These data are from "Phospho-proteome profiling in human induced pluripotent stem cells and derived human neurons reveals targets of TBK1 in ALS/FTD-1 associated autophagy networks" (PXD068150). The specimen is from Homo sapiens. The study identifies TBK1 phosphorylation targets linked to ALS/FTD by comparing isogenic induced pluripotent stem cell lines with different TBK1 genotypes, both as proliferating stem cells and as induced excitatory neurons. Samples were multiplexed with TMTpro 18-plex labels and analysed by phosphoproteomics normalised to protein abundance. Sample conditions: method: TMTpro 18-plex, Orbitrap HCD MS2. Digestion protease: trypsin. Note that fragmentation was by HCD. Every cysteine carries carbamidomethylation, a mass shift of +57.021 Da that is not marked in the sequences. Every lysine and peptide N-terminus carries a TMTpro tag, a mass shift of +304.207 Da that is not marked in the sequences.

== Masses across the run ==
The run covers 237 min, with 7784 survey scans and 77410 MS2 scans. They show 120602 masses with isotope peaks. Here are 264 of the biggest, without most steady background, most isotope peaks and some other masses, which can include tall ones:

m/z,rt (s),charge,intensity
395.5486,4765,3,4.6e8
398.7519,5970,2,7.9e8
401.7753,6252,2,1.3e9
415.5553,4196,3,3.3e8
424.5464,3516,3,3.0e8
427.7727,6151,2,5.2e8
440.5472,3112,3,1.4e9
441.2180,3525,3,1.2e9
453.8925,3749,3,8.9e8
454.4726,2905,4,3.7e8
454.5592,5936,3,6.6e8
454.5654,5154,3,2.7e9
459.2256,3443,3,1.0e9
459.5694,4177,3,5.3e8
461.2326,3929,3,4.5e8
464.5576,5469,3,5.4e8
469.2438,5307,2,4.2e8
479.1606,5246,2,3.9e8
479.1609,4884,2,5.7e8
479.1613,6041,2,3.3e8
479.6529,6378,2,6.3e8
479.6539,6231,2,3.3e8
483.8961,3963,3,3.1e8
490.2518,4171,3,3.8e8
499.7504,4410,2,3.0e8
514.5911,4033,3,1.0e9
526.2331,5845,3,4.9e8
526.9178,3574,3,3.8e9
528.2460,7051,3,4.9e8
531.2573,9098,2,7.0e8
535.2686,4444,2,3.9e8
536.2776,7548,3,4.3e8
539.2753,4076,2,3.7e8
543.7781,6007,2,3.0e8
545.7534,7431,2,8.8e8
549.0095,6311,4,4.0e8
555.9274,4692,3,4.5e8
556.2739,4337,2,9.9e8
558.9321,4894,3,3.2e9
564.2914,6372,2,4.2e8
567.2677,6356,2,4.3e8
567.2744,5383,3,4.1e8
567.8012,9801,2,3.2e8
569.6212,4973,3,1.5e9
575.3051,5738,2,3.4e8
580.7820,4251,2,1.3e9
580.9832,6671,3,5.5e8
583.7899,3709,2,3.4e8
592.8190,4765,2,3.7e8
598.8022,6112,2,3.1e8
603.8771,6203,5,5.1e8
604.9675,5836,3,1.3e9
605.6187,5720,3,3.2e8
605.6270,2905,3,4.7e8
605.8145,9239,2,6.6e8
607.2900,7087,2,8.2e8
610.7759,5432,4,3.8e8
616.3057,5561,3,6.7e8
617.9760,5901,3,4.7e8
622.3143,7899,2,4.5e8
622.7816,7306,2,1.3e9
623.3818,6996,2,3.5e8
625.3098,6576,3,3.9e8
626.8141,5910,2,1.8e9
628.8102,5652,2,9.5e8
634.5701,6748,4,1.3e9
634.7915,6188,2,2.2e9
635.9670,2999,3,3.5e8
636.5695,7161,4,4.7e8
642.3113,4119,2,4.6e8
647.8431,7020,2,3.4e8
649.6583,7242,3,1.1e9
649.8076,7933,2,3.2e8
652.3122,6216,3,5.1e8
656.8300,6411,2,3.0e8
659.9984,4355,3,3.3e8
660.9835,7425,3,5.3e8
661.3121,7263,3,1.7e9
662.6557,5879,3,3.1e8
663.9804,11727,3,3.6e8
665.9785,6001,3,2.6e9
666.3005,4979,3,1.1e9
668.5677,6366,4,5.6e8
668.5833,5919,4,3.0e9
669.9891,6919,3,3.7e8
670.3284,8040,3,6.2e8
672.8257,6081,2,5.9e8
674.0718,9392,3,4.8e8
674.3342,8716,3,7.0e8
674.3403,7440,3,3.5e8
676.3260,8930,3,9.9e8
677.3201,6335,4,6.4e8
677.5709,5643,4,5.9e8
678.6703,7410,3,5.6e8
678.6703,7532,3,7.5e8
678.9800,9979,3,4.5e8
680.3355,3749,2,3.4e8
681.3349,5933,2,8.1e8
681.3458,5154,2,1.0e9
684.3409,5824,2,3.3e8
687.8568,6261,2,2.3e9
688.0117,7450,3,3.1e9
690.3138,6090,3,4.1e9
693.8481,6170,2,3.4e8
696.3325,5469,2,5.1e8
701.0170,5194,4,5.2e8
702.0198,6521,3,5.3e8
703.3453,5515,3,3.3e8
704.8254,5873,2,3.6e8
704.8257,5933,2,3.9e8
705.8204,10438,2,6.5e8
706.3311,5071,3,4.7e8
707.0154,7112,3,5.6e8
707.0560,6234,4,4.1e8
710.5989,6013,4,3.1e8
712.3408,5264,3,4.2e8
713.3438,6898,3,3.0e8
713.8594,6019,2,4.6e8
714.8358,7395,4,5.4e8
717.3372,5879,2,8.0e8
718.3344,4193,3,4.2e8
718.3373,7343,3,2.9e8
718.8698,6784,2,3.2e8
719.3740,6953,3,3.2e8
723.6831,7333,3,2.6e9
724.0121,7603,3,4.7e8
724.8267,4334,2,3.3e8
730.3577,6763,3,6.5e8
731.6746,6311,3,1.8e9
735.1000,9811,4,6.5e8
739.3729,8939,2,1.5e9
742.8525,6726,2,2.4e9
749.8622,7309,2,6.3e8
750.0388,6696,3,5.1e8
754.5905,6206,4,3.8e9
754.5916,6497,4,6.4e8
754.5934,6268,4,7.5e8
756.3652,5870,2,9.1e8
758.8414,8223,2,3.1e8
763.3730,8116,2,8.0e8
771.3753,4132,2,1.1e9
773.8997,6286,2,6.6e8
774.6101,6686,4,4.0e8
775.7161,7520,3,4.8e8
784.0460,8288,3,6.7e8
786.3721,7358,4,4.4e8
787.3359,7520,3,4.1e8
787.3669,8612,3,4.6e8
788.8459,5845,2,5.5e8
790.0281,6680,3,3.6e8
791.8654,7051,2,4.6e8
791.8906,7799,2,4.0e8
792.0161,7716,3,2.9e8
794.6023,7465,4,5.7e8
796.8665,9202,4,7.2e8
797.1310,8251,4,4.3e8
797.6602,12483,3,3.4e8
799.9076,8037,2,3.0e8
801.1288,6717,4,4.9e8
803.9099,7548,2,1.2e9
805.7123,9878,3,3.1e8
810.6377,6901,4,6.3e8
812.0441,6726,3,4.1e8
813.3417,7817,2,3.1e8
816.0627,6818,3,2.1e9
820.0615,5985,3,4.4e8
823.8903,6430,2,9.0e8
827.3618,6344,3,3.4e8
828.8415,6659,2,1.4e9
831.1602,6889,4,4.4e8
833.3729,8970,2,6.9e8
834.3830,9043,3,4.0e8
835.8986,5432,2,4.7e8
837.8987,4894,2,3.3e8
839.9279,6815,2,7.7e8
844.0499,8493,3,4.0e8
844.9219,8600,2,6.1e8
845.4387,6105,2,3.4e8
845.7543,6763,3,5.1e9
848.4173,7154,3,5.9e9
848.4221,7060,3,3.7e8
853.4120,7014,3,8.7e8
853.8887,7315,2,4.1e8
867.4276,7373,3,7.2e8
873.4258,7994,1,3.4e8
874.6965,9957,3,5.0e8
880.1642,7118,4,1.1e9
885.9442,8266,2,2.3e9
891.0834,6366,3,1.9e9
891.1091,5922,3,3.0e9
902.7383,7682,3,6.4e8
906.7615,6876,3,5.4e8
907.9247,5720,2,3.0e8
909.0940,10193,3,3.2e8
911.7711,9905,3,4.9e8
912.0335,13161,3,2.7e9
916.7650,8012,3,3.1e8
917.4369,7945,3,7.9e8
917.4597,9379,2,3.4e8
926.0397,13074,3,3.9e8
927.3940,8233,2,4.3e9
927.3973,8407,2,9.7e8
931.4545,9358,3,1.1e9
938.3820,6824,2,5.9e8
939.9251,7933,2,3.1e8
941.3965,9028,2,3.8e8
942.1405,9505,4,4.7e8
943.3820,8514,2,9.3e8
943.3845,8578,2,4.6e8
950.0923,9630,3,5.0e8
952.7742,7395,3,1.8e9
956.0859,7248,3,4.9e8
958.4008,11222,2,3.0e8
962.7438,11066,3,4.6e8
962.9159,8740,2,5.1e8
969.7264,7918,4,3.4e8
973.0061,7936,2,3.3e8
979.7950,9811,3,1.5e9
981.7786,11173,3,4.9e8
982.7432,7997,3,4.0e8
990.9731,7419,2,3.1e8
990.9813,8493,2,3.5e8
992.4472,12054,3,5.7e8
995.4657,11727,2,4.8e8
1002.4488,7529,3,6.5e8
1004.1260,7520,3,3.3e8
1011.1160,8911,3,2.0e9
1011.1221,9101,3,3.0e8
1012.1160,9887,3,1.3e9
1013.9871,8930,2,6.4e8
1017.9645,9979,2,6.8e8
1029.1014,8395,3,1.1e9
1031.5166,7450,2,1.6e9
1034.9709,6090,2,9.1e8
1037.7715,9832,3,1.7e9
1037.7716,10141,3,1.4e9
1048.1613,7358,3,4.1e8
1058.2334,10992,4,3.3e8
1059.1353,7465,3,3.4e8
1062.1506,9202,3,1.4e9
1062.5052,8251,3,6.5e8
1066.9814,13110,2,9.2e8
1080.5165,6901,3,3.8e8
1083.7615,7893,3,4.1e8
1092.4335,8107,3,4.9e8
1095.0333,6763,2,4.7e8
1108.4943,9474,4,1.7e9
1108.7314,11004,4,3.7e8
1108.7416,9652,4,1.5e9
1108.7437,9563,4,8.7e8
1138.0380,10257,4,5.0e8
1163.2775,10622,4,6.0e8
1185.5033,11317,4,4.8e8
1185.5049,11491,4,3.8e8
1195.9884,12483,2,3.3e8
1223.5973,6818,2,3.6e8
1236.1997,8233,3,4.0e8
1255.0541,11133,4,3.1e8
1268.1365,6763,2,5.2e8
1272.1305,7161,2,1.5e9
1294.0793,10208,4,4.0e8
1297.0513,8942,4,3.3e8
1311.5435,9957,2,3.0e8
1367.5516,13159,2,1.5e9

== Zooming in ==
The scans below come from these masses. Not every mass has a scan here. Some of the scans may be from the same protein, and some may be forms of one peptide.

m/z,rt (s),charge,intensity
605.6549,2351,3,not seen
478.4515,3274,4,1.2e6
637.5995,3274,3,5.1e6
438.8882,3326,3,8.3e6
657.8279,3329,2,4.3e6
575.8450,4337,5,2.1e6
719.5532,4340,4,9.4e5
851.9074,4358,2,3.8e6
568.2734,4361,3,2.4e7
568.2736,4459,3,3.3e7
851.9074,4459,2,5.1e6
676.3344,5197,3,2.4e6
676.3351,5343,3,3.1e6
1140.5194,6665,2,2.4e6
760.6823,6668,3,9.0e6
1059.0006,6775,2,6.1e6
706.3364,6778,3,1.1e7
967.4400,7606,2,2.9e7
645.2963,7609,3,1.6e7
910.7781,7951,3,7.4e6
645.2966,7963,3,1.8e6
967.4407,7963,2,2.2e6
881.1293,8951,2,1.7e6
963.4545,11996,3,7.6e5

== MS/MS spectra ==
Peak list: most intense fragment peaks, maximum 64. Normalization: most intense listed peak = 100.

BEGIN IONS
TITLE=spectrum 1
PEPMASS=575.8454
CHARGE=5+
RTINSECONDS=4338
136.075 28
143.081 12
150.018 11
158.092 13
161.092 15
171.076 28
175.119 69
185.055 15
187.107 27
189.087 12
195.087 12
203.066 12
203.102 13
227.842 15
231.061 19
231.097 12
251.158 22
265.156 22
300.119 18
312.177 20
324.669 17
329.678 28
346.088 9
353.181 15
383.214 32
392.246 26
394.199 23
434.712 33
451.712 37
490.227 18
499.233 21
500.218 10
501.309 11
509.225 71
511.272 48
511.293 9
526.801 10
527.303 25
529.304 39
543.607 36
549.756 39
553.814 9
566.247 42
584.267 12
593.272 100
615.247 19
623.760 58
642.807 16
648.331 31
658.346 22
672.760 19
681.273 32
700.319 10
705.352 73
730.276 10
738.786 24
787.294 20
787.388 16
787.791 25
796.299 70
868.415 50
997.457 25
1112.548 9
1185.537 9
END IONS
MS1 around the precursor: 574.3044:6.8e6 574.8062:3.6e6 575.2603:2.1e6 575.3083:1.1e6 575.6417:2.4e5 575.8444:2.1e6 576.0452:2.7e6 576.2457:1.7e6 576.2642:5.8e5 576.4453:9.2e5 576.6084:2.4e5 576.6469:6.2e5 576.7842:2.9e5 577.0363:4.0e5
Ranked matches:
* SHEEDDNDDDDVSTEYGHQAHR: firm, 99%
Source protein: Sarcoplasmic reticulum histidine-rich calcium-binding protein (HRC, P23327)
Explained peaks:
- y10²⁺, 593.272
- y6, 705.352
- b6²⁺, 509.225
- b11²⁺, 796.299
- y1, 175.119
- b8²⁺, 623.760
- y7, 868.415
- y4, 511.272
- b7²⁺, 566.247
- y9²⁺, 549.756
- b2, 529.304
- b5²⁺, 451.712
- y7²⁺, 434.712
- y3, 383.214
- b9²⁺, 681.273
- y5, 648.331
- imm Y, 136.075
- int. ST-H2O, 171.076
- b3²⁺, 329.678
- int. VS, 187.107
- b1, 392.246
- b11-NH3²⁺, 787.791
- y8, 997.457
- b10²⁺, 738.786
- b4²⁺, 394.199
- b3, 658.346
- b2²⁺, 265.156
- y8²⁺, 499.233
- y2, 312.177
- b11-H2O²⁺, 787.294
- b9-NH3²⁺, 672.760
- b8-NH3²⁺, 615.247
- int. DD, 231.061
- y8-H2O²⁺, 490.227
- y5²⁺, 324.669
- y11²⁺, 642.807
- b4, 787.388
- y6²⁺, 353.181
- int. ST-CO, 161.092
- int. TE-CO, 203.102
- y1-NH3, 158.092
- int. ST, 189.087
- y10-H2O²⁺, 584.267
- int. DD-CO, 203.066
- int. GH, 195.087
- int. TE, 231.097
- a2, 501.309
- b6-H2O²⁺, 500.218
- y12²⁺, 700.319
- b10-NH3²⁺, 730.276
- int. DDD, 346.088
- y10, 1185.537
- b2-H2O, 511.293

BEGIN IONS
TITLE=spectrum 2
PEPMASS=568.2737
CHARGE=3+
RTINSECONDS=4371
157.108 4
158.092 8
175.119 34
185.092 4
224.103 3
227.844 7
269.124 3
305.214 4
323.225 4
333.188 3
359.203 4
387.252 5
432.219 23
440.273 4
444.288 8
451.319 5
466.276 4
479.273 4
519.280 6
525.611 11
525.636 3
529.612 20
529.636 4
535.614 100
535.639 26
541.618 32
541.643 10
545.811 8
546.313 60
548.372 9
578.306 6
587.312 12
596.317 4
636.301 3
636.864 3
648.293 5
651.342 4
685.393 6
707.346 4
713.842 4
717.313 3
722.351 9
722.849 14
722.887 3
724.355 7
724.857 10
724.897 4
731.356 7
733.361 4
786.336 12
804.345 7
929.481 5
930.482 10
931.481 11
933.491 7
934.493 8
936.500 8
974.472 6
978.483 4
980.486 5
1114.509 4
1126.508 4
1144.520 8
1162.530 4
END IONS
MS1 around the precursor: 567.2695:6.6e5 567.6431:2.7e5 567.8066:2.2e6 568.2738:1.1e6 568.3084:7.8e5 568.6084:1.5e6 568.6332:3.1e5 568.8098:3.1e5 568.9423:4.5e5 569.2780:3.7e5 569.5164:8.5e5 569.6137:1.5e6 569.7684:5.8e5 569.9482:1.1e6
Ranked matches:
* RPGSVSS[Phospho]TDQER: fair, 70%
* RPGSVS[Phospho]STDQER: speculative, 25%
The peaks do not settle the modification site.
Source protein: Probable E3 ubiquitin-protein ligase IRF2BPL (IRF2BPL, Q9H1B7)
Explained peaks (top candidate):
- parent-H3PO4³⁺, 535.614
- y1, 175.119
- y3, 432.219
- b9-H3PO4²⁺, 587.312
- y1-NH3, 158.092
- y11-H3PO4, 1144.520
- y7-H3PO4, 804.345
- b4-NH3, 685.393
- y5, 648.293
- tag ion, 305.214
- y1-H2O, 157.108
- b7-H3PO4²⁺, 479.273
- b10-H3PO4²⁺, 651.342
- y6-H3PO4, 717.313
- b9²⁺, 636.301

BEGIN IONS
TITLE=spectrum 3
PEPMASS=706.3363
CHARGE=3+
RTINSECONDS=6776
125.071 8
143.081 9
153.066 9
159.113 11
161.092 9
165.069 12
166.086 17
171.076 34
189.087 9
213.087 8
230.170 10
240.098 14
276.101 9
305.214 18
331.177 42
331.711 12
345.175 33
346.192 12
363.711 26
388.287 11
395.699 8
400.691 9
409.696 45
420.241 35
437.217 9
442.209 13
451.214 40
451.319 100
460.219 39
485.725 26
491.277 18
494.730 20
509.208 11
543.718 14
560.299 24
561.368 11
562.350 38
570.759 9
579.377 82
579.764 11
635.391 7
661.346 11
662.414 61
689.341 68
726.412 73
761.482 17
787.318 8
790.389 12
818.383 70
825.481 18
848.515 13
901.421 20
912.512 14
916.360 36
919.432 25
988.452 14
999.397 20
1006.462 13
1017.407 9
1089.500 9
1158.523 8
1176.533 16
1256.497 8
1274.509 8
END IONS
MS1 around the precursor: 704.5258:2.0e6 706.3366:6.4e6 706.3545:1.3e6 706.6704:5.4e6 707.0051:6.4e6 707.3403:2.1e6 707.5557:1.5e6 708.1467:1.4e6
Ranked matches:
* DAS[Phospho]EETSTSVM[Oxidation]QK: firm, 99%
Source protein: Nonsense-mediated mRNA decay factor SMG9 (SMG9, Q9H0W8)
Explained peaks:
- y1, 451.319
- y2, 579.377
- y3, 726.412
- b5-H3PO4, 818.383
- b4-H3PO4, 689.341
- y3-CH4SO, 662.414
- y2-NH3, 562.350
- b5, 916.360
- b1, 420.241
- int. TS-H2O, 171.076
- y3²⁺, 363.711
- b6-H3PO4, 919.432
- b3-H3PO4, 560.299
- b6-H2O, 999.397
- b2, 491.277
- tag ion, 305.214
- y4, 825.481
- y4-CH4SO, 761.482
- y5, 912.512
- y5-CH4SO, 848.515
- b7-H3PO4, 1006.462
- y3-CH4SO²⁺, 331.711
- y2-H2O, 561.368
- int. M[Oxidation]Q, 276.101
- int. TS, 189.087
- int. TS-CO, 161.092
- b6, 1017.407
- b9-H2O, 1274.509
- b4, 787.318

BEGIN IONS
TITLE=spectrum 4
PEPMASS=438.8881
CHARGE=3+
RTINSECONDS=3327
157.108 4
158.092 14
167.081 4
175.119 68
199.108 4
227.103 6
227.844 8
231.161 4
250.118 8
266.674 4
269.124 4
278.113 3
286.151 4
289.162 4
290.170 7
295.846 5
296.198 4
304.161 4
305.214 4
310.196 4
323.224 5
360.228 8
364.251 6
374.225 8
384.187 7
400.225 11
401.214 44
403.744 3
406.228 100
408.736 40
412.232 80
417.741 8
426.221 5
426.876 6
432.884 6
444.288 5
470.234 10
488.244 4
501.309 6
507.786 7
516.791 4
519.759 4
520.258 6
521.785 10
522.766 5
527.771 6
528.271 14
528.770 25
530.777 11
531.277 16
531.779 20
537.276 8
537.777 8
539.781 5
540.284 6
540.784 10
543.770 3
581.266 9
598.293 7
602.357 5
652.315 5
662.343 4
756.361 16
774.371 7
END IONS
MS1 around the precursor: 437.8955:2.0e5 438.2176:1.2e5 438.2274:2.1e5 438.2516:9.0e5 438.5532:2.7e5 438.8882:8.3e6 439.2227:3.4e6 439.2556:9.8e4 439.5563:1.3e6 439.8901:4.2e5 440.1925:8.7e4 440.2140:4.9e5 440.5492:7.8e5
Ranked matches:
* RGTQS[Phospho]PER: firm, 99%
Source protein: Serine/threonine-protein kinase 35 (STK35, Q8TDR2)
Explained peaks:
- parent-H3PO4³⁺, 406.228
- y1, 175.119
- y3, 401.214
- b5-H3PO4²⁺, 408.736
- y7-H3PO4, 756.361
- y1-NH3, 158.092
- y4-H3PO4, 470.234
- b7-H3PO4²⁺, 521.785
- b4²⁺, 374.225
- y3-NH3, 384.187
- y5-H3PO4, 598.293
- b2-NH3, 501.309
- int. PE, 227.103
- parent-H2O³⁺, 432.884
- b3-NH3, 602.357
- b1²⁺, 231.161
- y1-H2O, 157.108
- tag ion, 305.214
- int. PE-CO, 199.108
- b3²⁺, 310.196
- y2, 304.161
- y2-H2O, 286.151

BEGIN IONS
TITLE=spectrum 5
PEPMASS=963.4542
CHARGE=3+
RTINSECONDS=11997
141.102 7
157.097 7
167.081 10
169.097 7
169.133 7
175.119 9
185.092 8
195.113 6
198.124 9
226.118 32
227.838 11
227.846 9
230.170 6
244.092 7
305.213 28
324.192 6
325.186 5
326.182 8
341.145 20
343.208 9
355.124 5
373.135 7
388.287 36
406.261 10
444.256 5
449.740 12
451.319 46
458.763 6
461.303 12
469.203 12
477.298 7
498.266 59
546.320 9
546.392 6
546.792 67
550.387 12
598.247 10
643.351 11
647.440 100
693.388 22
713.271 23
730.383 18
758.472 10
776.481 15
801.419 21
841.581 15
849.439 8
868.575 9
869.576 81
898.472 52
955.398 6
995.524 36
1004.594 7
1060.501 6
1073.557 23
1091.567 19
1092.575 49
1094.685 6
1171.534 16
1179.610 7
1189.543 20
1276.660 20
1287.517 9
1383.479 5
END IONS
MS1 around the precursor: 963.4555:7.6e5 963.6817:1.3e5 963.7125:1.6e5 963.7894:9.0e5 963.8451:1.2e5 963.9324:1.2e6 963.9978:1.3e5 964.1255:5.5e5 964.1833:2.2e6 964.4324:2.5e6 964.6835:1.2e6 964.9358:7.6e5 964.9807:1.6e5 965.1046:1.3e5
Ranked matches:
* TAS[Phospho]FS[Phospho]SLEPQDQEDLEPVK: tentative, 45%
* TAS[Phospho]FSS[Phospho]LEPQDQEDLEPVK: speculative, 35%
* TASFS[Phospho]S[Phospho]LEPQDQEDLEPVK: speculative, 15%
The peaks do not settle the modification site.
Source protein: E3 ubiquitin-protein ligase CHFR (CHFR, Q96EP1)
Explained peaks (top candidate):
- y3, 647.440
- y1, 451.319
- tag ion, 305.213
- int. PQDQED, 713.271
- b4-H3PO4, 693.388
- y11²⁺, 801.419
- b8-H3PO4, 1189.543
- int. PQD, 341.145
- y4, 776.481
- int. PQDQ, 469.203
- y2, 550.387
- int. PQDQE, 598.247
- y4-H2O, 758.472
- b1, 406.261
- b8, 1287.517
- b3-H3PO4, 546.320
- b2, 477.298
- int. DQE, 373.135
- y6, 1004.594
- b7-H3PO4, 1060.501
- int. DQE-H2O, 355.124

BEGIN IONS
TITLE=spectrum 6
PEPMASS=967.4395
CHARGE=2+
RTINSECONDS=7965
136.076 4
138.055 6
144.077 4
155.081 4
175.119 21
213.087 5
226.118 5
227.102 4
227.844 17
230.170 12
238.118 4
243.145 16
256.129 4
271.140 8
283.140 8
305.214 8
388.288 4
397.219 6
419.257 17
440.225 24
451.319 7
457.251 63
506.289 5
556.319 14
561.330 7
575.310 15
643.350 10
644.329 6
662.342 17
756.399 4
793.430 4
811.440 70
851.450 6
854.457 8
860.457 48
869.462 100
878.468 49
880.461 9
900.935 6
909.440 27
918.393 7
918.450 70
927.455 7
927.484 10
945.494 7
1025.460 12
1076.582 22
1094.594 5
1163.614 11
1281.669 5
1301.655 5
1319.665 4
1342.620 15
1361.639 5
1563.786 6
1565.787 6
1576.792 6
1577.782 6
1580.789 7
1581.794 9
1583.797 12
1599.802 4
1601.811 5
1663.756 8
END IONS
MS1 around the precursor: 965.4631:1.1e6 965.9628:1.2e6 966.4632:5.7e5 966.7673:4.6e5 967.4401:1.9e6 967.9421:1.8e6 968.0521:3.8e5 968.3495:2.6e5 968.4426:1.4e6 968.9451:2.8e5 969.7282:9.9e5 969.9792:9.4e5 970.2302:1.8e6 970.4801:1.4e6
Ranked matches:
* NSS[Phospho]SPVS[Phospho]PASVPGQR: good, 90%
* NSSS[Phospho]PVS[Phospho]PASVPGQR: speculative, 5%
The peaks do not settle the modification site.
Source protein: Probable E3 ubiquitin-protein ligase IRF2BPL (IRF2BPL, Q9H1B7)
Explained peaks (top candidate):
- y8, 811.440
- parent-H3PO4²⁺, 918.450
- y4, 457.251
- y4-NH3, 440.225
- y11-H3PO4, 1076.582
- y1, 175.119
- b1, 419.257
- b4-H3PO4, 662.342
- b3-H3PO4, 575.310
- y5, 556.319
- b7-H3PO4, 1025.460
- y12-H3PO4, 1163.614
- y6, 643.350
- y9-H3PO4, 880.461
- tag ion, 305.214
- int. PGQ, 283.140
- y8-H2O²⁺, 397.219
- b2, 506.289
- int. PAS, 256.129
- int. PG, 155.081
- int. PAS-H2O, 238.118
- y8-H2O, 793.430

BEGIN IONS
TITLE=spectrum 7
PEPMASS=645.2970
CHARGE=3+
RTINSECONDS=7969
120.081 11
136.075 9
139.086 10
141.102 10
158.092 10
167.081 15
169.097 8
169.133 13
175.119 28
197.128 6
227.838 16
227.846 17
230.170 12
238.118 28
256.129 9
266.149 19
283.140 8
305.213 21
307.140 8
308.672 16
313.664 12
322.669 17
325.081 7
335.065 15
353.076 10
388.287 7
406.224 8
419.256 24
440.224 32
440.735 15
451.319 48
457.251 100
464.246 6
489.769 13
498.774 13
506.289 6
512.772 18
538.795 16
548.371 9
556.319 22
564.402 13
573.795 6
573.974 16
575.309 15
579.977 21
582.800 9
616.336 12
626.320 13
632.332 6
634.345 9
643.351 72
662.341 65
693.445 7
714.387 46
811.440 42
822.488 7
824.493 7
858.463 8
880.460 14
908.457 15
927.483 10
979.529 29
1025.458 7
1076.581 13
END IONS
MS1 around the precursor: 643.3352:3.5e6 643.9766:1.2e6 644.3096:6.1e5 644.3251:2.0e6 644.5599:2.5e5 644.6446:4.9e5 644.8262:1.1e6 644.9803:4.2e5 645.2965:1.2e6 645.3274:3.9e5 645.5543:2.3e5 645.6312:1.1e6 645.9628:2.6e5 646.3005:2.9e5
The same neutral mass as scan 6, at another charge and at about the same time. A modification may sit on another residue here, which would move the fragments between the two sites. Shared peaks include that scan's b1, b2, y1, y4, y5, y6 and y8.
Ranked matches:
* NSSS[Phospho]PVS[Phospho]PASVPGQR: fair, 65%
* NSS[Phospho]SPVS[Phospho]PASVPGQR: speculative, 30%
The peaks do not settle the modification site.
Source protein: Probable E3 ubiquitin-protein ligase IRF2BPL (IRF2BPL, Q9H1B7)
Explained peaks (top candidate):
- y4, 457.251
- y6, 643.351
- b4-H3PO4, 662.341
- y7, 714.387
- y8, 811.440
- y4-NH3, 440.224
- y10-H3PO4, 979.529
- int. PAS-H2O, 238.118
- y1, 175.119
- b1, 419.256
- y5, 556.319
- tag ion, 305.213
- y11-H3PO4²⁺, 538.795
- b3-H2O, 575.309
- y9-H3PO4²⁺, 440.735
- y9-H3PO4, 880.460
- y11-H3PO4, 1076.581
- int. PV-CO, 169.133
- y6-NH3, 626.320
- y6-NH3²⁺, 313.664
- y1-NH3, 158.092
- int. PA-CO, 141.102
- int. PAS, 256.129
- y8²⁺, 406.224
- int. PGQ, 283.140
- b6-H3PO4, 858.463
- int. PA, 169.097
- b7-H3PO4, 1025.458
- int. PV, 197.128
- b2, 506.289

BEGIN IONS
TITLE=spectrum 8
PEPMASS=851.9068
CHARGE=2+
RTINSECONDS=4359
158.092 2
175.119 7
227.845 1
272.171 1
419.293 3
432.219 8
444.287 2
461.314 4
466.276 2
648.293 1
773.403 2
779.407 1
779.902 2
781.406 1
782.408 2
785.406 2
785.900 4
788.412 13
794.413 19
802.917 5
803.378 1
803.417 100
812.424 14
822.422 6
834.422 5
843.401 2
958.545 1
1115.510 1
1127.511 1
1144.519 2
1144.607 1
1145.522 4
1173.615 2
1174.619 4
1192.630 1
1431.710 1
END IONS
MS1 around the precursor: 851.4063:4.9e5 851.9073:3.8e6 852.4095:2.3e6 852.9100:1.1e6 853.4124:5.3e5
Ranked matches:
* RPGS[Phospho]VSSTDQER: speculative, 35%
* RPGSVSS[Phospho]TDQER: speculative, 30%
* RPGSVS[Phospho]STDQER: speculative, 25%
The peaks do not settle the modification site.
Source protein: Probable E3 ubiquitin-protein ligase IRF2BPL (IRF2BPL, Q9H1B7)
Explained peaks (top candidate):
- y3, 432.219
- y1, 175.119
- parent-H3PO4²⁺, 802.917
- b1, 461.314
- parent-NH3²⁺, 843.401
- y1-NH3, 158.092
- b9-H3PO4, 1173.615
- y11-H3PO4, 1144.519
- y5, 648.293

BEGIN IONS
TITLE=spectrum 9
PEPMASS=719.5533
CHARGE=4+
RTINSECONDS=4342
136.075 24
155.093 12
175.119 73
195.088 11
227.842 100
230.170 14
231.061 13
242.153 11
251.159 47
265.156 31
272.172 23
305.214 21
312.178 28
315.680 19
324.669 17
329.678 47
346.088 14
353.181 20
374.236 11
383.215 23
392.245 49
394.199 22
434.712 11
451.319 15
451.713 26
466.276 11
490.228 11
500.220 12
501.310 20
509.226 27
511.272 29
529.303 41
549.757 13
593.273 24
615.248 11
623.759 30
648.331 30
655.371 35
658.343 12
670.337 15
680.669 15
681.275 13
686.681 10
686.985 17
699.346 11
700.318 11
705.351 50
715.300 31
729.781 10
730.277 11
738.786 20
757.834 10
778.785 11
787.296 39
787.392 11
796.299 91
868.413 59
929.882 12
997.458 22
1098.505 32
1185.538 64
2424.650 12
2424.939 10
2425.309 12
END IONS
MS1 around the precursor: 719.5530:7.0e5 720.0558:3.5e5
The same neutral mass as scan 1, in a different charge state and at about the same time. Shared peaks include scan 1's y6²⁺, y7, y7²⁺, y8, y9²⁺, y10, y10²⁺ and y12²⁺.
Ranked matches:
* SHEEDDNDDDDVSTEYGHQAHR: firm, 99%
Source protein: Sarcoplasmic reticulum histidine-rich calcium-binding protein (HRC, P23327)
Explained peaks:
- b11²⁺, 796.299
- y1, 175.119
- y10, 1185.538
- y7, 868.413
- y6, 705.351
- b1, 392.245
- b3²⁺, 329.678
- b2, 529.303
- b11-H2O²⁺, 787.296
- y9, 1098.505
- b2²⁺, 265.156
- parent-NH3⁴⁺, 715.300
- b8²⁺, 623.759
- y5, 648.331
- y4, 511.272
- y2, 312.178
- b6²⁺, 509.226
- b5²⁺, 451.713
- imm Y, 136.075
- y10²⁺, 593.273
- y3, 383.215
- b4²⁺, 394.199
- y8, 997.458
- tag ion, 305.214
- y6²⁺, 353.181
- b10²⁺, 738.786
- a2, 501.310
- y5²⁺, 324.669
- int. DDD, 346.088
- b9²⁺, 681.275
- int. DD, 231.061
- y9²⁺, 549.757
- b3, 658.343
- b6-H2O²⁺, 500.220
- y16²⁺, 929.882
- y8-H2O²⁺, 490.228
- y7²⁺, 434.712
- b8-NH3²⁺, 615.248
- b10-NH3²⁺, 730.277
- y12²⁺, 700.318
- b4, 787.392
- int. GH, 195.088
- b10-H2O²⁺, 729.781
- y13²⁺, 757.834

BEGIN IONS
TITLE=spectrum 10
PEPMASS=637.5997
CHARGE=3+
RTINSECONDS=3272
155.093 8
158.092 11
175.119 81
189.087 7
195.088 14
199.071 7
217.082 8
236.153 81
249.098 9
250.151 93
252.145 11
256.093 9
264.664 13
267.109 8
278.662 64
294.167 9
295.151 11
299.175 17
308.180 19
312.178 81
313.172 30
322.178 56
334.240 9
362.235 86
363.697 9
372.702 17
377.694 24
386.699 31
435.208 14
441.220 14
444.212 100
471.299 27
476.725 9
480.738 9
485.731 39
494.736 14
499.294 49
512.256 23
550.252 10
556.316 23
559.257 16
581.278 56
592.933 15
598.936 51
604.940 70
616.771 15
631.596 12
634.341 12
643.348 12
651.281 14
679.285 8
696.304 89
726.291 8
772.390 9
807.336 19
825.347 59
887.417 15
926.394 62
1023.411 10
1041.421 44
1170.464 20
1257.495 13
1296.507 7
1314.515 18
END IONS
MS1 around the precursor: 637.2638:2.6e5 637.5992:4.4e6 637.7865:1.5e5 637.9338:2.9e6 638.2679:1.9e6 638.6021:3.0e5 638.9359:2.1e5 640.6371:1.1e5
Ranked matches:
* GHGSEDTEDS[Phospho]AEHR: firm, 99%
Source protein: Sarcoplasmic reticulum histidine-rich calcium-binding protein (HRC, P23327)
Explained peaks:
- b6²⁺, 444.212
- b2²⁺, 250.151
- y6-H3PO4, 696.304
- b1, 362.235
- y1, 175.119
- y2, 312.178
- parent-H3PO4³⁺, 604.940
- b3²⁺, 278.662
- y8-H3PO4, 926.394
- y7-H3PO4, 825.347
- y5-H3PO4, 581.278
- b4²⁺, 322.178
- b2, 499.294
- y9-H3PO4, 1041.421
- b7-H2O²⁺, 485.731
- b5²⁺, 386.699
- b4-H2O²⁺, 313.172
- a2, 471.299
- b5-H2O²⁺, 377.694
- b3, 556.316
- y4, 512.256
- y10-H3PO4, 1170.464
- y12-H3PO4, 1314.515
- b8²⁺, 559.257
- b6, 887.417
- b9²⁺, 616.771
- b10-H3PO4²⁺, 651.281
- b6-H2O²⁺, 435.208
- b7²⁺, 494.736
- int. HG, 195.088
- y3, 441.220
- y11-H3PO4, 1257.495
- parent-H2O³⁺, 631.596
- b4, 643.348
- y2-NH3, 295.151
- y1-NH3, 158.092
- b8-H2O²⁺, 550.252
- b5, 772.390
- y2-H2O, 294.167
- a1, 334.240
- int. EH-H2O, 249.098
- int. SE, 217.082
- y13-H3PO4²⁺, 726.291
- int. EH, 267.109
- int. SE-CO, 189.087
- int. SE-H2O, 199.071

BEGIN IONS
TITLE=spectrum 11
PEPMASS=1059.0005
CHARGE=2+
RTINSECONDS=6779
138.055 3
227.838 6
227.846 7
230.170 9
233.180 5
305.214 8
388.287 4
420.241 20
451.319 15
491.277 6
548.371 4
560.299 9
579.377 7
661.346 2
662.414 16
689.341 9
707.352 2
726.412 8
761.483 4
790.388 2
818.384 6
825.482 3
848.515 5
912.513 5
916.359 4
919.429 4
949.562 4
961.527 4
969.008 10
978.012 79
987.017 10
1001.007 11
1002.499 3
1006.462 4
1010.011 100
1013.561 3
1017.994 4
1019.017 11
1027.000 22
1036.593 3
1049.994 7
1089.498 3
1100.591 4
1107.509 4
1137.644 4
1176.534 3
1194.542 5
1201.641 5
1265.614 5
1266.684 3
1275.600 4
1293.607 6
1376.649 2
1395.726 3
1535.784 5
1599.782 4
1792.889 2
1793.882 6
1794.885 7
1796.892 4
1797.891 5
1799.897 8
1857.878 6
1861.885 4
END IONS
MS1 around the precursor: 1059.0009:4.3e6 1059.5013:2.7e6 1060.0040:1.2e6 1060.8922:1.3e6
Same neutral mass as scan 3, in a different charge state and at about the same time. Recurring here: scan 3's b1, b2, b5, y1, y2, y3, y4 and y5.
Ranked matches:
* DAS[Phospho]EETSTSVM[Oxidation]QK: firm, 99%
Source protein: Nonsense-mediated mRNA decay factor SMG9 (SMG9, Q9H0W8)
Explained peaks:
- parent-H3PO4²⁺, 1010.011
- parent-CH4SO²⁺, 1027.000
- b1, 420.241
- y3-CH4SO, 662.414
- y1, 451.319
- b3-H3PO4, 560.299
- b4-H3PO4, 689.341
- y3, 726.412
- tag ion, 305.214
- parent-H2O²⁺, 1049.994
- y2, 579.377
- b10-H3PO4, 1293.607
- b2, 491.277
- b5-H3PO4, 818.384
- b9-H3PO4, 1194.542
- y5, 912.513
- y5-CH4SO, 848.515
- y8, 1201.641
- y7, 1100.591
- b5, 916.359
- b6-H3PO4, 919.429
- b8-H3PO4, 1107.509
- y4-CH4SO, 761.483
- y12-H3PO4, 1599.782
- y6-CH4SO, 949.562
- y8-CH4SO, 1137.644
- b7-H3PO4, 1006.462
- y7-CH4SO, 1036.593
- y10-CH4SO, 1395.726
- y4, 825.482
- y6, 1013.561
- y9-CH4SO, 1266.684

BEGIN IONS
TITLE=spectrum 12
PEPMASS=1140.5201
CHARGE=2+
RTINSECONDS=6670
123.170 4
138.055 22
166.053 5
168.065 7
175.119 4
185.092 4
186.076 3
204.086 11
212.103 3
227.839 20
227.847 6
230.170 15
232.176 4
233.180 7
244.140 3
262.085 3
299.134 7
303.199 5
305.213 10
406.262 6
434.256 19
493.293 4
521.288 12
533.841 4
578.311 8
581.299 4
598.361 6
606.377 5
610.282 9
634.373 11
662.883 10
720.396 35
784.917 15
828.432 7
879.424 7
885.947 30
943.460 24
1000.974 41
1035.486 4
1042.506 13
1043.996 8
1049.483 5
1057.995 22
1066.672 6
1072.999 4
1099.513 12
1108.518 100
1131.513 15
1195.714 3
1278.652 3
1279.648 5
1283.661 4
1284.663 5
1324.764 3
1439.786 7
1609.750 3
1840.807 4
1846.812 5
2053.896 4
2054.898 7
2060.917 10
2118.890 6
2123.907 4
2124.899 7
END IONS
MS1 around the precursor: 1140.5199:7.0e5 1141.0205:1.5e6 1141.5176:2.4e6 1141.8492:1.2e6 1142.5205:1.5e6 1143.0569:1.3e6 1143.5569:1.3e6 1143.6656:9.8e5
Ranked matches:
* ESLKEEDESDDDNM[Oxidation]: firm, 99%
Source protein: Proteasome subunit alpha type-3 (PSMA3, P25788)
Explained peaks:
- parent-CH4SO²⁺, 1108.518
- b12²⁺, 1000.974
- b7²⁺, 720.396
- b10²⁺, 885.947
- b11²⁺, 943.460
- b13²⁺, 1057.995
- b1, 434.256
- b8²⁺, 784.917
- parent-H2O²⁺, 1131.513
- b2, 521.288
- b3, 634.373
- tag ion, 305.213
- b9²⁺, 828.432
- b7, 1439.786
- b4, 1066.672
- a1, 406.262
- y1, 166.053
- b13-NH3²⁺, 1049.483
- a3, 606.377
- a2, 493.293
- y2-H2O, 262.085
- b6, 1324.764
- b5, 1195.714

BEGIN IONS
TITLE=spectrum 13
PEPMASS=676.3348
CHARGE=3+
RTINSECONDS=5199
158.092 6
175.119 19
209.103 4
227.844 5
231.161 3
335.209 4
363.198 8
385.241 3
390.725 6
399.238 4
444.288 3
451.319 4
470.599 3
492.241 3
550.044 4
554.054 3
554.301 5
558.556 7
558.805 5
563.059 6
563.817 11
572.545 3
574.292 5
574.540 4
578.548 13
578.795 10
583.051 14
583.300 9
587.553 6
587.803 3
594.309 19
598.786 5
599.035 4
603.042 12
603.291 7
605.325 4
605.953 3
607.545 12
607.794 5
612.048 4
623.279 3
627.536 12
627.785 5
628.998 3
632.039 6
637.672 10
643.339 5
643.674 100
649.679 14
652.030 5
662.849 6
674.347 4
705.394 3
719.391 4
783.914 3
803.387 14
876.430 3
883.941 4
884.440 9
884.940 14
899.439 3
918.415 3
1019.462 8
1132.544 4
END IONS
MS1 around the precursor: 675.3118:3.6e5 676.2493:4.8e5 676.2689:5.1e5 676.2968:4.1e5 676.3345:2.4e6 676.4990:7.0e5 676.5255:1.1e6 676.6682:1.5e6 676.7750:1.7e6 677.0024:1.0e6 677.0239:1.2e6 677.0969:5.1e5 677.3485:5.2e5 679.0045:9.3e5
Ranked matches:
* RAHQITDES[Phospho]LESTR: firm, 99%
Source protein: Synaptosomal-associated protein 23 (SNAP23, O00161)
Explained peaks:
- parent-H3PO4³⁺, 643.674
- y1, 175.119
- y7-H3PO4, 803.387
- b7²⁺, 563.817
- y3, 363.198
- y9-H3PO4, 1019.462
- y1-NH3, 158.092
- b9-H3PO4²⁺, 662.849
- b4-NH3²⁺, 390.725
- y5, 605.325
- int. AH, 209.103
- b4²⁺, 399.238
- b10-H3PO4²⁺, 719.391
- y10-H3PO4, 1132.544
- y6-H3PO4, 674.347
- b3²⁺, 335.209
- b11-H3PO4²⁺, 783.914
- y8-H3PO4, 918.415
- y4, 492.241
- b1²⁺, 231.161

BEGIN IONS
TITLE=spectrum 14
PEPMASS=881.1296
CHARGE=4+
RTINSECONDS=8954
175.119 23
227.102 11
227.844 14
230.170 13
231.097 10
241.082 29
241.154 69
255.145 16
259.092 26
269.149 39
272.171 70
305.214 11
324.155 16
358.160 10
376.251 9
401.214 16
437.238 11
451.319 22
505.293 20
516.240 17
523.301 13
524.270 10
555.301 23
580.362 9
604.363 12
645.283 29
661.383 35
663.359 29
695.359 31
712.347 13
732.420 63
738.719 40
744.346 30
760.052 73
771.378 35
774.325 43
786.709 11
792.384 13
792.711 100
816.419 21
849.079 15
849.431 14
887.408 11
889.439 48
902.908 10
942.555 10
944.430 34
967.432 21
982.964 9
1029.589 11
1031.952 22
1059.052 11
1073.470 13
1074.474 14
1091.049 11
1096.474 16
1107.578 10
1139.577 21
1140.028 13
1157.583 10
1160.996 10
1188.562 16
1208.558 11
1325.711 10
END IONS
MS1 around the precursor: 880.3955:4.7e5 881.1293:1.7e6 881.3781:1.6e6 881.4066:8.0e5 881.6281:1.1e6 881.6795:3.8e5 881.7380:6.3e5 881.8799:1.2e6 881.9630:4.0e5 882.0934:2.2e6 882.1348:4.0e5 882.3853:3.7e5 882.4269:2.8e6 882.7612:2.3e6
Ranked matches:
* AEVGAPLSPDHS[Phospho]EEEEEEEEGLEEDEPR: fair, 75%
* AEVGAPLS[Phospho]PDHSEEEEEEEEGLEEDEPR: speculative, 25%
The peaks do not settle the modification site.
Source protein: Sarcoplasmic reticulum histidine-rich calcium-binding protein (HRC, P23327)
Explained peaks (top candidate):
- y2, 272.171
- b5, 732.420
- y6, 774.325
- b4, 661.383
- y8, 944.430
- y5, 645.283
- y1, 175.119
- b2, 505.293
- y4, 516.240
- y3, 401.214
- y2-NH3, 255.145
- y9 isotope, 1074.474
- y9, 1073.470
- b3, 604.363
- b8, 1029.589
- tag ion, 305.214
- y7, 887.408
- b7, 942.555
- b1, 376.251

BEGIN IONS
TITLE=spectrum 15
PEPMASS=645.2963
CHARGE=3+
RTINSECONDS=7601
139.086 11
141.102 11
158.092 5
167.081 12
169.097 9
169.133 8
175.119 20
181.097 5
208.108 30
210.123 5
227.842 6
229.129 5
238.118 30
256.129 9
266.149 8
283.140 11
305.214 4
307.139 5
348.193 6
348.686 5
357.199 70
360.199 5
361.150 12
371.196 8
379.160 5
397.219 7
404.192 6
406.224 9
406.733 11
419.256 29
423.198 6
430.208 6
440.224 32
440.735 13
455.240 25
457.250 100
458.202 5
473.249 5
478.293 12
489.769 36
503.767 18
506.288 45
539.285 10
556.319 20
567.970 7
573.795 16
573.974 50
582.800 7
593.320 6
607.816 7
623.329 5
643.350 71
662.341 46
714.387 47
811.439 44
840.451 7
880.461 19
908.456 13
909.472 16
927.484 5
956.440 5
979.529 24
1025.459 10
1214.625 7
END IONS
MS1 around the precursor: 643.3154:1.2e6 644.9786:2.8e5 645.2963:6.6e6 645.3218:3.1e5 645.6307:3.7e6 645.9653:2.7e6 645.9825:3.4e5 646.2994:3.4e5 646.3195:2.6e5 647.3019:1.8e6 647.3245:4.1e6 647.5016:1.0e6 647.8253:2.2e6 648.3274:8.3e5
Same neutral mass as scan 6, at another charge, but 6 min earlier. A modification may sit on another residue here, which would move the fragments between the two sites. Recurring here: that scan's b1, b2, y1, y4, y5, y6 and y8.
Ranked matches:
* NSSS[Phospho]PVS[Phospho]PASVPGQR: firm, 98%
Source protein: Probable E3 ubiquitin-protein ligase IRF2BPL (IRF2BPL, Q9H1B7)
Explained peaks:
- y4, 457.250
- y6, 643.350
- y7, 714.387
- b4-H3PO4, 662.341
- b2, 506.288
- y8, 811.439
- y4-NH3, 440.224
- int. PAS-H2O, 238.118
- b1, 419.256
- y10-H3PO4, 979.529
- y1, 175.119
- y5, 556.319
- y9-H3PO4, 880.461
- y9-H3PO4²⁺, 440.735
- a2, 478.293
- int. PGQ, 283.140
- int. PA-CO, 141.102
- b7-H3PO4, 1025.459
- int. PA, 169.097
- int. PAS, 256.129
- y8²⁺, 406.224
- y8-H2O²⁺, 397.219
- b3, 593.320
- y4²⁺, 229.129
- y1-NH3, 158.092
- y3, 360.199
- b6, 956.440
- tag ion, 305.214

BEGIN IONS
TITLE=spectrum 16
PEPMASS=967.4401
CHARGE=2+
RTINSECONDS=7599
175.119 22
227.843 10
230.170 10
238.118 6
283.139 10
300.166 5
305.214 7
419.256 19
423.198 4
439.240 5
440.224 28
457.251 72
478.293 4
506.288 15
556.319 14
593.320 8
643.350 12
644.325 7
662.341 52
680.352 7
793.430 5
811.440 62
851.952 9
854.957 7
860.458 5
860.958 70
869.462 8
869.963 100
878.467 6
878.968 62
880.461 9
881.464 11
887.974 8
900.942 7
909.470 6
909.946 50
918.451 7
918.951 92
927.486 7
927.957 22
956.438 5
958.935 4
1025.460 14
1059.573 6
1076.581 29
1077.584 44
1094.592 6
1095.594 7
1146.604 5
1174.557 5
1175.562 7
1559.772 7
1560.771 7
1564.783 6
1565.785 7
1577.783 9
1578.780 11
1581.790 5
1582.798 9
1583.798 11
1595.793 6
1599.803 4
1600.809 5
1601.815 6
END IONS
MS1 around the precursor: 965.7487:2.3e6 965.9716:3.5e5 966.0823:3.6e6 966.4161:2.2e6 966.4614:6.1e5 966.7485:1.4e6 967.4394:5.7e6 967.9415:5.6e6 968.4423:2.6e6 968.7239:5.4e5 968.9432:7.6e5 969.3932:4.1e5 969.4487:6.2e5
Same precursor as scan 6, but 6 min earlier. A modification may sit on another residue here, which would move the fragments between the two sites. Recurring here: that scan's b1, b2, y1, y4, y5, y6 and y8.
Ranked matches:
* NSSS[Phospho]PVS[Phospho]PASVPGQR: firm, 98%
Source protein: Probable E3 ubiquitin-protein ligase IRF2BPL (IRF2BPL, Q9H1B7)
Explained peaks:
- y4, 457.251
- y8, 811.440
- b4-H3PO4, 662.341
- y11-H3PO4, 1076.581
- y4-NH3, 440.224
- y1, 175.119
- b1, 419.256
- b2, 506.288
- y5, 556.319
- b7-H3PO4, 1025.460
- y6, 643.350
- int. PGQ, 283.139
- y9-H3PO4, 880.461
- b3, 593.320
- parent-H3PO4²⁺, 918.451
- tag ion, 305.214
- b6, 956.438
- y11, 1174.557
- y8-H2O, 793.430
- y4-H2O, 439.240
- a2, 478.293

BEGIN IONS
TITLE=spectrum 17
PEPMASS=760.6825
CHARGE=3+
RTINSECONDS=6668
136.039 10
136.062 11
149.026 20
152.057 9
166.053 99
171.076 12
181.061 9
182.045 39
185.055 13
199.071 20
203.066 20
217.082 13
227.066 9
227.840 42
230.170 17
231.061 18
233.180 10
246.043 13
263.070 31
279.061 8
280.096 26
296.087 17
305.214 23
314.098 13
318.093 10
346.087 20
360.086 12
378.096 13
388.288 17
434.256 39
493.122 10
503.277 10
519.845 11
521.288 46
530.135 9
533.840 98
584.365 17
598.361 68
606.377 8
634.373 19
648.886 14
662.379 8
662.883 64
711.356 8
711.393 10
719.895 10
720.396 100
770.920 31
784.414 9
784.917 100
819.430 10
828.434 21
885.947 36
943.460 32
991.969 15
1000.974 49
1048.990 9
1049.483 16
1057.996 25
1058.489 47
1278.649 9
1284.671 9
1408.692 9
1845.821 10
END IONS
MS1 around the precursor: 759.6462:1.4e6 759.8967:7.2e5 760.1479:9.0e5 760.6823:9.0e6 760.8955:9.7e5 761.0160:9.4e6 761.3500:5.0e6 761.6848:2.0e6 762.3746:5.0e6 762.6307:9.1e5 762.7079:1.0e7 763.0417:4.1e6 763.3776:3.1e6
The same neutral mass as scan 12, in a different charge state and at about the same time. The peaks in common include that scan's b7²⁺, b8²⁺, b9²⁺, b10²⁺, b11²⁺, b12²⁺, b13²⁺ and y1.
Ranked matches:
* ESLKEEDESDDDNM[Oxidation]: firm, 99%
Source protein: Proteasome subunit alpha type-3 (PSMA3, P25788)
Explained peaks:
- b7²⁺, 720.396
- b8²⁺, 784.917
- y1, 166.053
- b4²⁺, 533.840
- b5²⁺, 598.361
- b6²⁺, 662.883
- b12²⁺, 1000.974
- b13²⁺ isotope, 1058.489
- b2, 521.288
- b1, 434.256
- b10²⁺, 885.947
- b11²⁺, 943.460
- y2-NH3, 263.070
- y2, 280.096
- b13²⁺, 1057.996
- tag ion, 305.214
- b9²⁺, 828.434
- int. ES-H2O, 199.071
- int. SD, 203.066
- int. DDD, 346.087
- b3, 634.373
- int. DD, 231.061
- b13-NH3²⁺, 1049.483
- b12-H2O²⁺, 991.969
- y3-NH3, 378.096
- int. ES, 217.082
- int. SD-H2O, 185.055
- y4-NH3, 493.122
- b7-H2O²⁺, 711.393
- b2-H2O, 503.277
- int. SDD, 318.093
- b9-H2O²⁺, 819.430
- b13-H2O²⁺, 1048.990
- a3, 606.377

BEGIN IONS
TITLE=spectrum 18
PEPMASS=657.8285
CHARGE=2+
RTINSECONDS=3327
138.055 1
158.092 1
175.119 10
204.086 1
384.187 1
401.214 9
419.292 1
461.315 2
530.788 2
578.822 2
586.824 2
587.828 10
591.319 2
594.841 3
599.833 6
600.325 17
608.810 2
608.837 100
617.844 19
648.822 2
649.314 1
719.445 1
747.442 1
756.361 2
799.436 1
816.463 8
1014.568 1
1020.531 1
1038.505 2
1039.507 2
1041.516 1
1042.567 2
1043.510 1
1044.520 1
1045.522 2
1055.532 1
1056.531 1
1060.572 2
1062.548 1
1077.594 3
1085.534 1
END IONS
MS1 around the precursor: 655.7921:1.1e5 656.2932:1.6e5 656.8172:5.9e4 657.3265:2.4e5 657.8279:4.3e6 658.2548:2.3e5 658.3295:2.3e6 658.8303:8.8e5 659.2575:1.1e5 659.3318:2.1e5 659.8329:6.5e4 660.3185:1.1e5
Ranked matches:
* RGTQS[Phospho]PER: firm, 98%
Source protein: Serine/threonine-protein kinase 35 (STK35, Q8TDR2)
Explained peaks:
- parent-H3PO4²⁺, 608.837
- y1, 175.119
- y3, 401.214
- b5-H3PO4, 816.463
- b7-H3PO4, 1042.567
- y7-H3PO4, 756.361
- parent-H2O²⁺, 648.822
- b1, 461.315
- parent-NH3²⁺, 649.314
- y3-NH3, 384.187
- b4, 747.442
- a4, 719.445
- y1-NH3, 158.092

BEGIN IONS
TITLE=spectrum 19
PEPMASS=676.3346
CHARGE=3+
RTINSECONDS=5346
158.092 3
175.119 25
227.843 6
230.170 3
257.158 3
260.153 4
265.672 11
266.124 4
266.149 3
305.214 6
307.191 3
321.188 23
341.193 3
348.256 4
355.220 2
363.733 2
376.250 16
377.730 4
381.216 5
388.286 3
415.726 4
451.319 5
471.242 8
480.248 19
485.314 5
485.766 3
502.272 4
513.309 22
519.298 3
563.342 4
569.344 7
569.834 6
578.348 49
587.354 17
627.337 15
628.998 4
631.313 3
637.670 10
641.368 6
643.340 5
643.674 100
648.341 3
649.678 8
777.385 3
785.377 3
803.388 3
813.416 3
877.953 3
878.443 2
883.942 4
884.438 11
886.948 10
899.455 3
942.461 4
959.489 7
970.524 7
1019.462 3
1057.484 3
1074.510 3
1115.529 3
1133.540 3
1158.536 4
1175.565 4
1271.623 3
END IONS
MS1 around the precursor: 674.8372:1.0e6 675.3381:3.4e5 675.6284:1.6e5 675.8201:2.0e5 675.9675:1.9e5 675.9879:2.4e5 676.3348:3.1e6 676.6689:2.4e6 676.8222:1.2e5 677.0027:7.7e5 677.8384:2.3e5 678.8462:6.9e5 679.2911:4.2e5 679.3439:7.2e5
Ranked matches:
* AHQITDES[Phospho]LESTRR: firm, 99%
Source protein: Synaptosomal-associated protein 23 (SNAP23, O00161)
Explained peaks:
- parent-H3PO4³⁺, 643.674
- y1, 175.119
- b3²⁺, 321.188
- b2, 513.309
- y8-H3PO4²⁺, 480.248
- b1, 376.250
- y8-H3PO4, 959.489
- b6, 970.524
- b3, 641.368
- tag ion, 305.214
- a2, 485.314
- y6²⁺, 381.216
- a1, 348.256
- int. HQ, 266.124
- y7-H3PO4²⁺, 415.726
- y4²⁺, 260.153
- y10-H3PO4, 1175.565
- y4-NH3, 502.272
- b4²⁺, 377.730
- b2²⁺, 257.158
- y13-H3PO4²⁺, 777.385
- y4, 519.298
- y5, 648.341
- y9-H3PO4, 1074.510
- b13-H3PO4²⁺, 877.953
- b6²⁺, 485.766
- y5-NH3, 631.313
- y1-NH3, 158.092

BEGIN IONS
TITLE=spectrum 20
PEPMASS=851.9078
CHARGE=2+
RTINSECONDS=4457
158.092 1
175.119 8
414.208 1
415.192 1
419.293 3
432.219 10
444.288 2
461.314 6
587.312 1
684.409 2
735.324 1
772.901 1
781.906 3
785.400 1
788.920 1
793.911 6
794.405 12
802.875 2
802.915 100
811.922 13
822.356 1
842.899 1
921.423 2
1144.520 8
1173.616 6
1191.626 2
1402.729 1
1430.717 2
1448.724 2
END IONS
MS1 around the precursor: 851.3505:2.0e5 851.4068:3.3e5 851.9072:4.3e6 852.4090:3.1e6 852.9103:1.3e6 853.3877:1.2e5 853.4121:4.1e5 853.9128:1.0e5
Ranked matches:
* RPGS[Phospho]VSSTDQER: firm, 99%
Source protein: Probable E3 ubiquitin-protein ligase IRF2BPL (IRF2BPL, Q9H1B7)
Explained peaks:
- parent-H3PO4²⁺, 802.915
- y3, 432.219
- y1, 175.119
- y11-H3PO4, 1144.520
- b1, 461.314
- b9-H3PO4, 1173.616
- y8, 921.423
- b4-H3PO4, 684.409
- b11-H3PO4, 1430.717
- y7, 822.356
- b9-H3PO4²⁺, 587.312
- y1-NH3, 158.092
- y6, 735.324
- parent-H2O²⁺, 842.899
- y3-NH3, 415.192
- y3-H2O, 414.208

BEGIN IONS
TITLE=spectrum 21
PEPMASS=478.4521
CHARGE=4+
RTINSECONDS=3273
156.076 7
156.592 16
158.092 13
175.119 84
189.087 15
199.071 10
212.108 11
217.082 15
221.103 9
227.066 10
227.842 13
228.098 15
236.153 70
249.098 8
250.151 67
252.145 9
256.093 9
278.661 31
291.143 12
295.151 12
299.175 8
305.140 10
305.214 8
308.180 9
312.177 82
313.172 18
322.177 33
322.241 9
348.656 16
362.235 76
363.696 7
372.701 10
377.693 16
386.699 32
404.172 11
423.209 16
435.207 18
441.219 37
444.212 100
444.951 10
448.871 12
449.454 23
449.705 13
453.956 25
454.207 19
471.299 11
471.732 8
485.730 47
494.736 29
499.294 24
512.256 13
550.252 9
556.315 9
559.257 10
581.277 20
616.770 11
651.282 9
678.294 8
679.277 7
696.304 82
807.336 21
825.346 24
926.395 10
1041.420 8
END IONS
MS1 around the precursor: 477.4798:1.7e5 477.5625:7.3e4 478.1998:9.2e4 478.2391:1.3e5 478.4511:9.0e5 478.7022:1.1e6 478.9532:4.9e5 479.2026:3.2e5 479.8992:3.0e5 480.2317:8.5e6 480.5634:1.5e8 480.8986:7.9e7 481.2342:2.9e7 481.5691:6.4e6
Same neutral mass as scan 10, in a different charge state and at about the same time. Shared peaks include scan 10's b6²⁺, b7²⁺, b8²⁺, b9²⁺, y1, y2, y3 and y4.
Ranked matches:
* GHGSEDTEDS[Phospho]AEHR: firm, 99%
Source protein: Sarcoplasmic reticulum histidine-rich calcium-binding protein (HRC, P23327)
Explained peaks:
- b6²⁺, 444.212
- y1, 175.119
- y2, 312.177
- y6-H3PO4, 696.304
- b1, 362.235
- b2²⁺, 250.151
- b7-H2O²⁺, 485.730
- y3, 441.219
- b4²⁺, 322.177
- b5²⁺, 386.699
- b3²⁺, 278.661
- b7²⁺, 494.736
- parent-H3PO4⁴⁺, 453.956
- b2, 499.294
- y7-H3PO4, 825.346
- y5-H3PO4, 581.277
- parent-H3PO4⁴⁺ isotope, 454.207
- b4-H2O²⁺, 313.172
- b6-H2O²⁺, 435.207
- y6-H3PO4²⁺, 348.656
- b5-H2O²⁺, 377.693
- y2²⁺, 156.592
- y3-H2O, 423.209
- int. SE, 217.082
- int. SE-CO, 189.087
- y1-NH3, 158.092
- y4, 512.256
- y5-H3PO4²⁺, 291.143
- y2-NH3, 295.151
- b9²⁺, 616.770
- y3-H2O²⁺, 212.108
- a2, 471.299
- b8²⁺, 559.257
- int. SE-H2O, 199.071
- y8-H3PO4, 926.395
- b8-H2O²⁺, 550.252
- b10-H3PO4²⁺, 651.282
- b3, 556.315
- y9-H3PO4, 1041.420
- tag ion, 305.214

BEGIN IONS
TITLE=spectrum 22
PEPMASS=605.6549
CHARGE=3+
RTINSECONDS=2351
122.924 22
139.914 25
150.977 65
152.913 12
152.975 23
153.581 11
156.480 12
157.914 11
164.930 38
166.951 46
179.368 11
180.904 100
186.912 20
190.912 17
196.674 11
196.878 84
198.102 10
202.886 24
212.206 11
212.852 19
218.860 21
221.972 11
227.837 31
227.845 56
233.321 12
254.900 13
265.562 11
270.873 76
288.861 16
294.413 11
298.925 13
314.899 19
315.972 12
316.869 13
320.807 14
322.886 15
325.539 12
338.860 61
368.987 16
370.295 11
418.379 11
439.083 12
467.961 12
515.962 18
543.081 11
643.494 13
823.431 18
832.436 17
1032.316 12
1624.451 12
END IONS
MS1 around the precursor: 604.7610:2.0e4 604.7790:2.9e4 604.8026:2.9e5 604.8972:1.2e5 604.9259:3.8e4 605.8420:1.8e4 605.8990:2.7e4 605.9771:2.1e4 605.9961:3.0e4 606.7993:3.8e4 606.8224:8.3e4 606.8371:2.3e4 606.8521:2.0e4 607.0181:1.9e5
Ranked matches: no confident match

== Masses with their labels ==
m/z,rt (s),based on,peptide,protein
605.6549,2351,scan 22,no label,-
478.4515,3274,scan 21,GHGSEDTEDS[Phospho]AEHR,HRC
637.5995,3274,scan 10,GHGSEDTEDS[Phospho]AEHR,HRC
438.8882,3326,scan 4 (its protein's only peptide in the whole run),RGTQS[Phospho]PER,STK35 (rests on one peptide)
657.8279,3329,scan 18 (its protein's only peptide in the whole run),RGTQS[Phospho]PER,STK35 (rests on one peptide)
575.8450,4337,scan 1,SHEEDDNDDDDVSTEYGHQAHR,HRC
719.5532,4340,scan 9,SHEEDDNDDDDVSTEYGHQAHR,HRC
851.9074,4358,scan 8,RPGS[Phospho]VSSTDQER (site uncertain),IRF2BPL
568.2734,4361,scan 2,RPGSVSS[Phospho]TDQER (site uncertain),IRF2BPL
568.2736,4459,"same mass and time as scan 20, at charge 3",RPGS[Phospho]VSSTDQER,IRF2BPL
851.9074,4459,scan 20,RPGS[Phospho]VSSTDQER,IRF2BPL
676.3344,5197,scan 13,RAHQITDES[Phospho]LESTR,SNAP23
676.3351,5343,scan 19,AHQITDES[Phospho]LESTRR,SNAP23
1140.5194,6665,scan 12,ESLKEEDESDDDNM[Oxidation],PSMA3
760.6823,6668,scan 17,ESLKEEDESDDDNM[Oxidation],PSMA3
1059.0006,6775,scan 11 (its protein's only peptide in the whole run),DAS[Phospho]EETSTSVM[Oxidation]QK,SMG9 (rests on one peptide)
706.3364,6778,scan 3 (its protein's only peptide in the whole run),DAS[Phospho]EETSTSVM[Oxidation]QK,SMG9 (rests on one peptide)
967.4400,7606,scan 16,NSSS[Phospho]PVS[Phospho]PASVPGQR,IRF2BPL
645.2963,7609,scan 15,NSSS[Phospho]PVS[Phospho]PASVPGQR,IRF2BPL
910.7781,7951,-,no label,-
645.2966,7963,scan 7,NSSS[Phospho]PVS[Phospho]PASVPGQR (site uncertain),IRF2BPL
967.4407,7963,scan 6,NSS[Phospho]SPVS[Phospho]PASVPGQR (site uncertain),IRF2BPL
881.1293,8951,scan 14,AEVGAPLSPDHS[Phospho]EEEEEEEEGLEEDEPR (site uncertain),HRC
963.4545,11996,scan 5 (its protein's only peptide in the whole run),TAS[Phospho]FS[Phospho]SLEPQDQEDLEPVK (site uncertain),CHFR (rests on one peptide)

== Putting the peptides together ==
- Scans 1, 9, 10, 14 and 21: 3 peptides of Sarcoplasmic reticulum histidine-rich calcium-binding protein (HRC, P23327). These scans cover residues 136-149, 299-320 and 556-583 of its 699 residues.
- Scans 2, 6, 7, 8, 15, 16 and 20: 2 peptides of Probable E3 ubiquitin-protein ligase IRF2BPL (IRF2BPL, Q9H1B7). These scans cover residues 331-342 and 656-670 of its 796 residues.
- Scans 13 and 19: 2 peptides of Synaptosomal-associated protein 23 (SNAP23, O00161). These scans cover residues 12-26 of its 211 residues.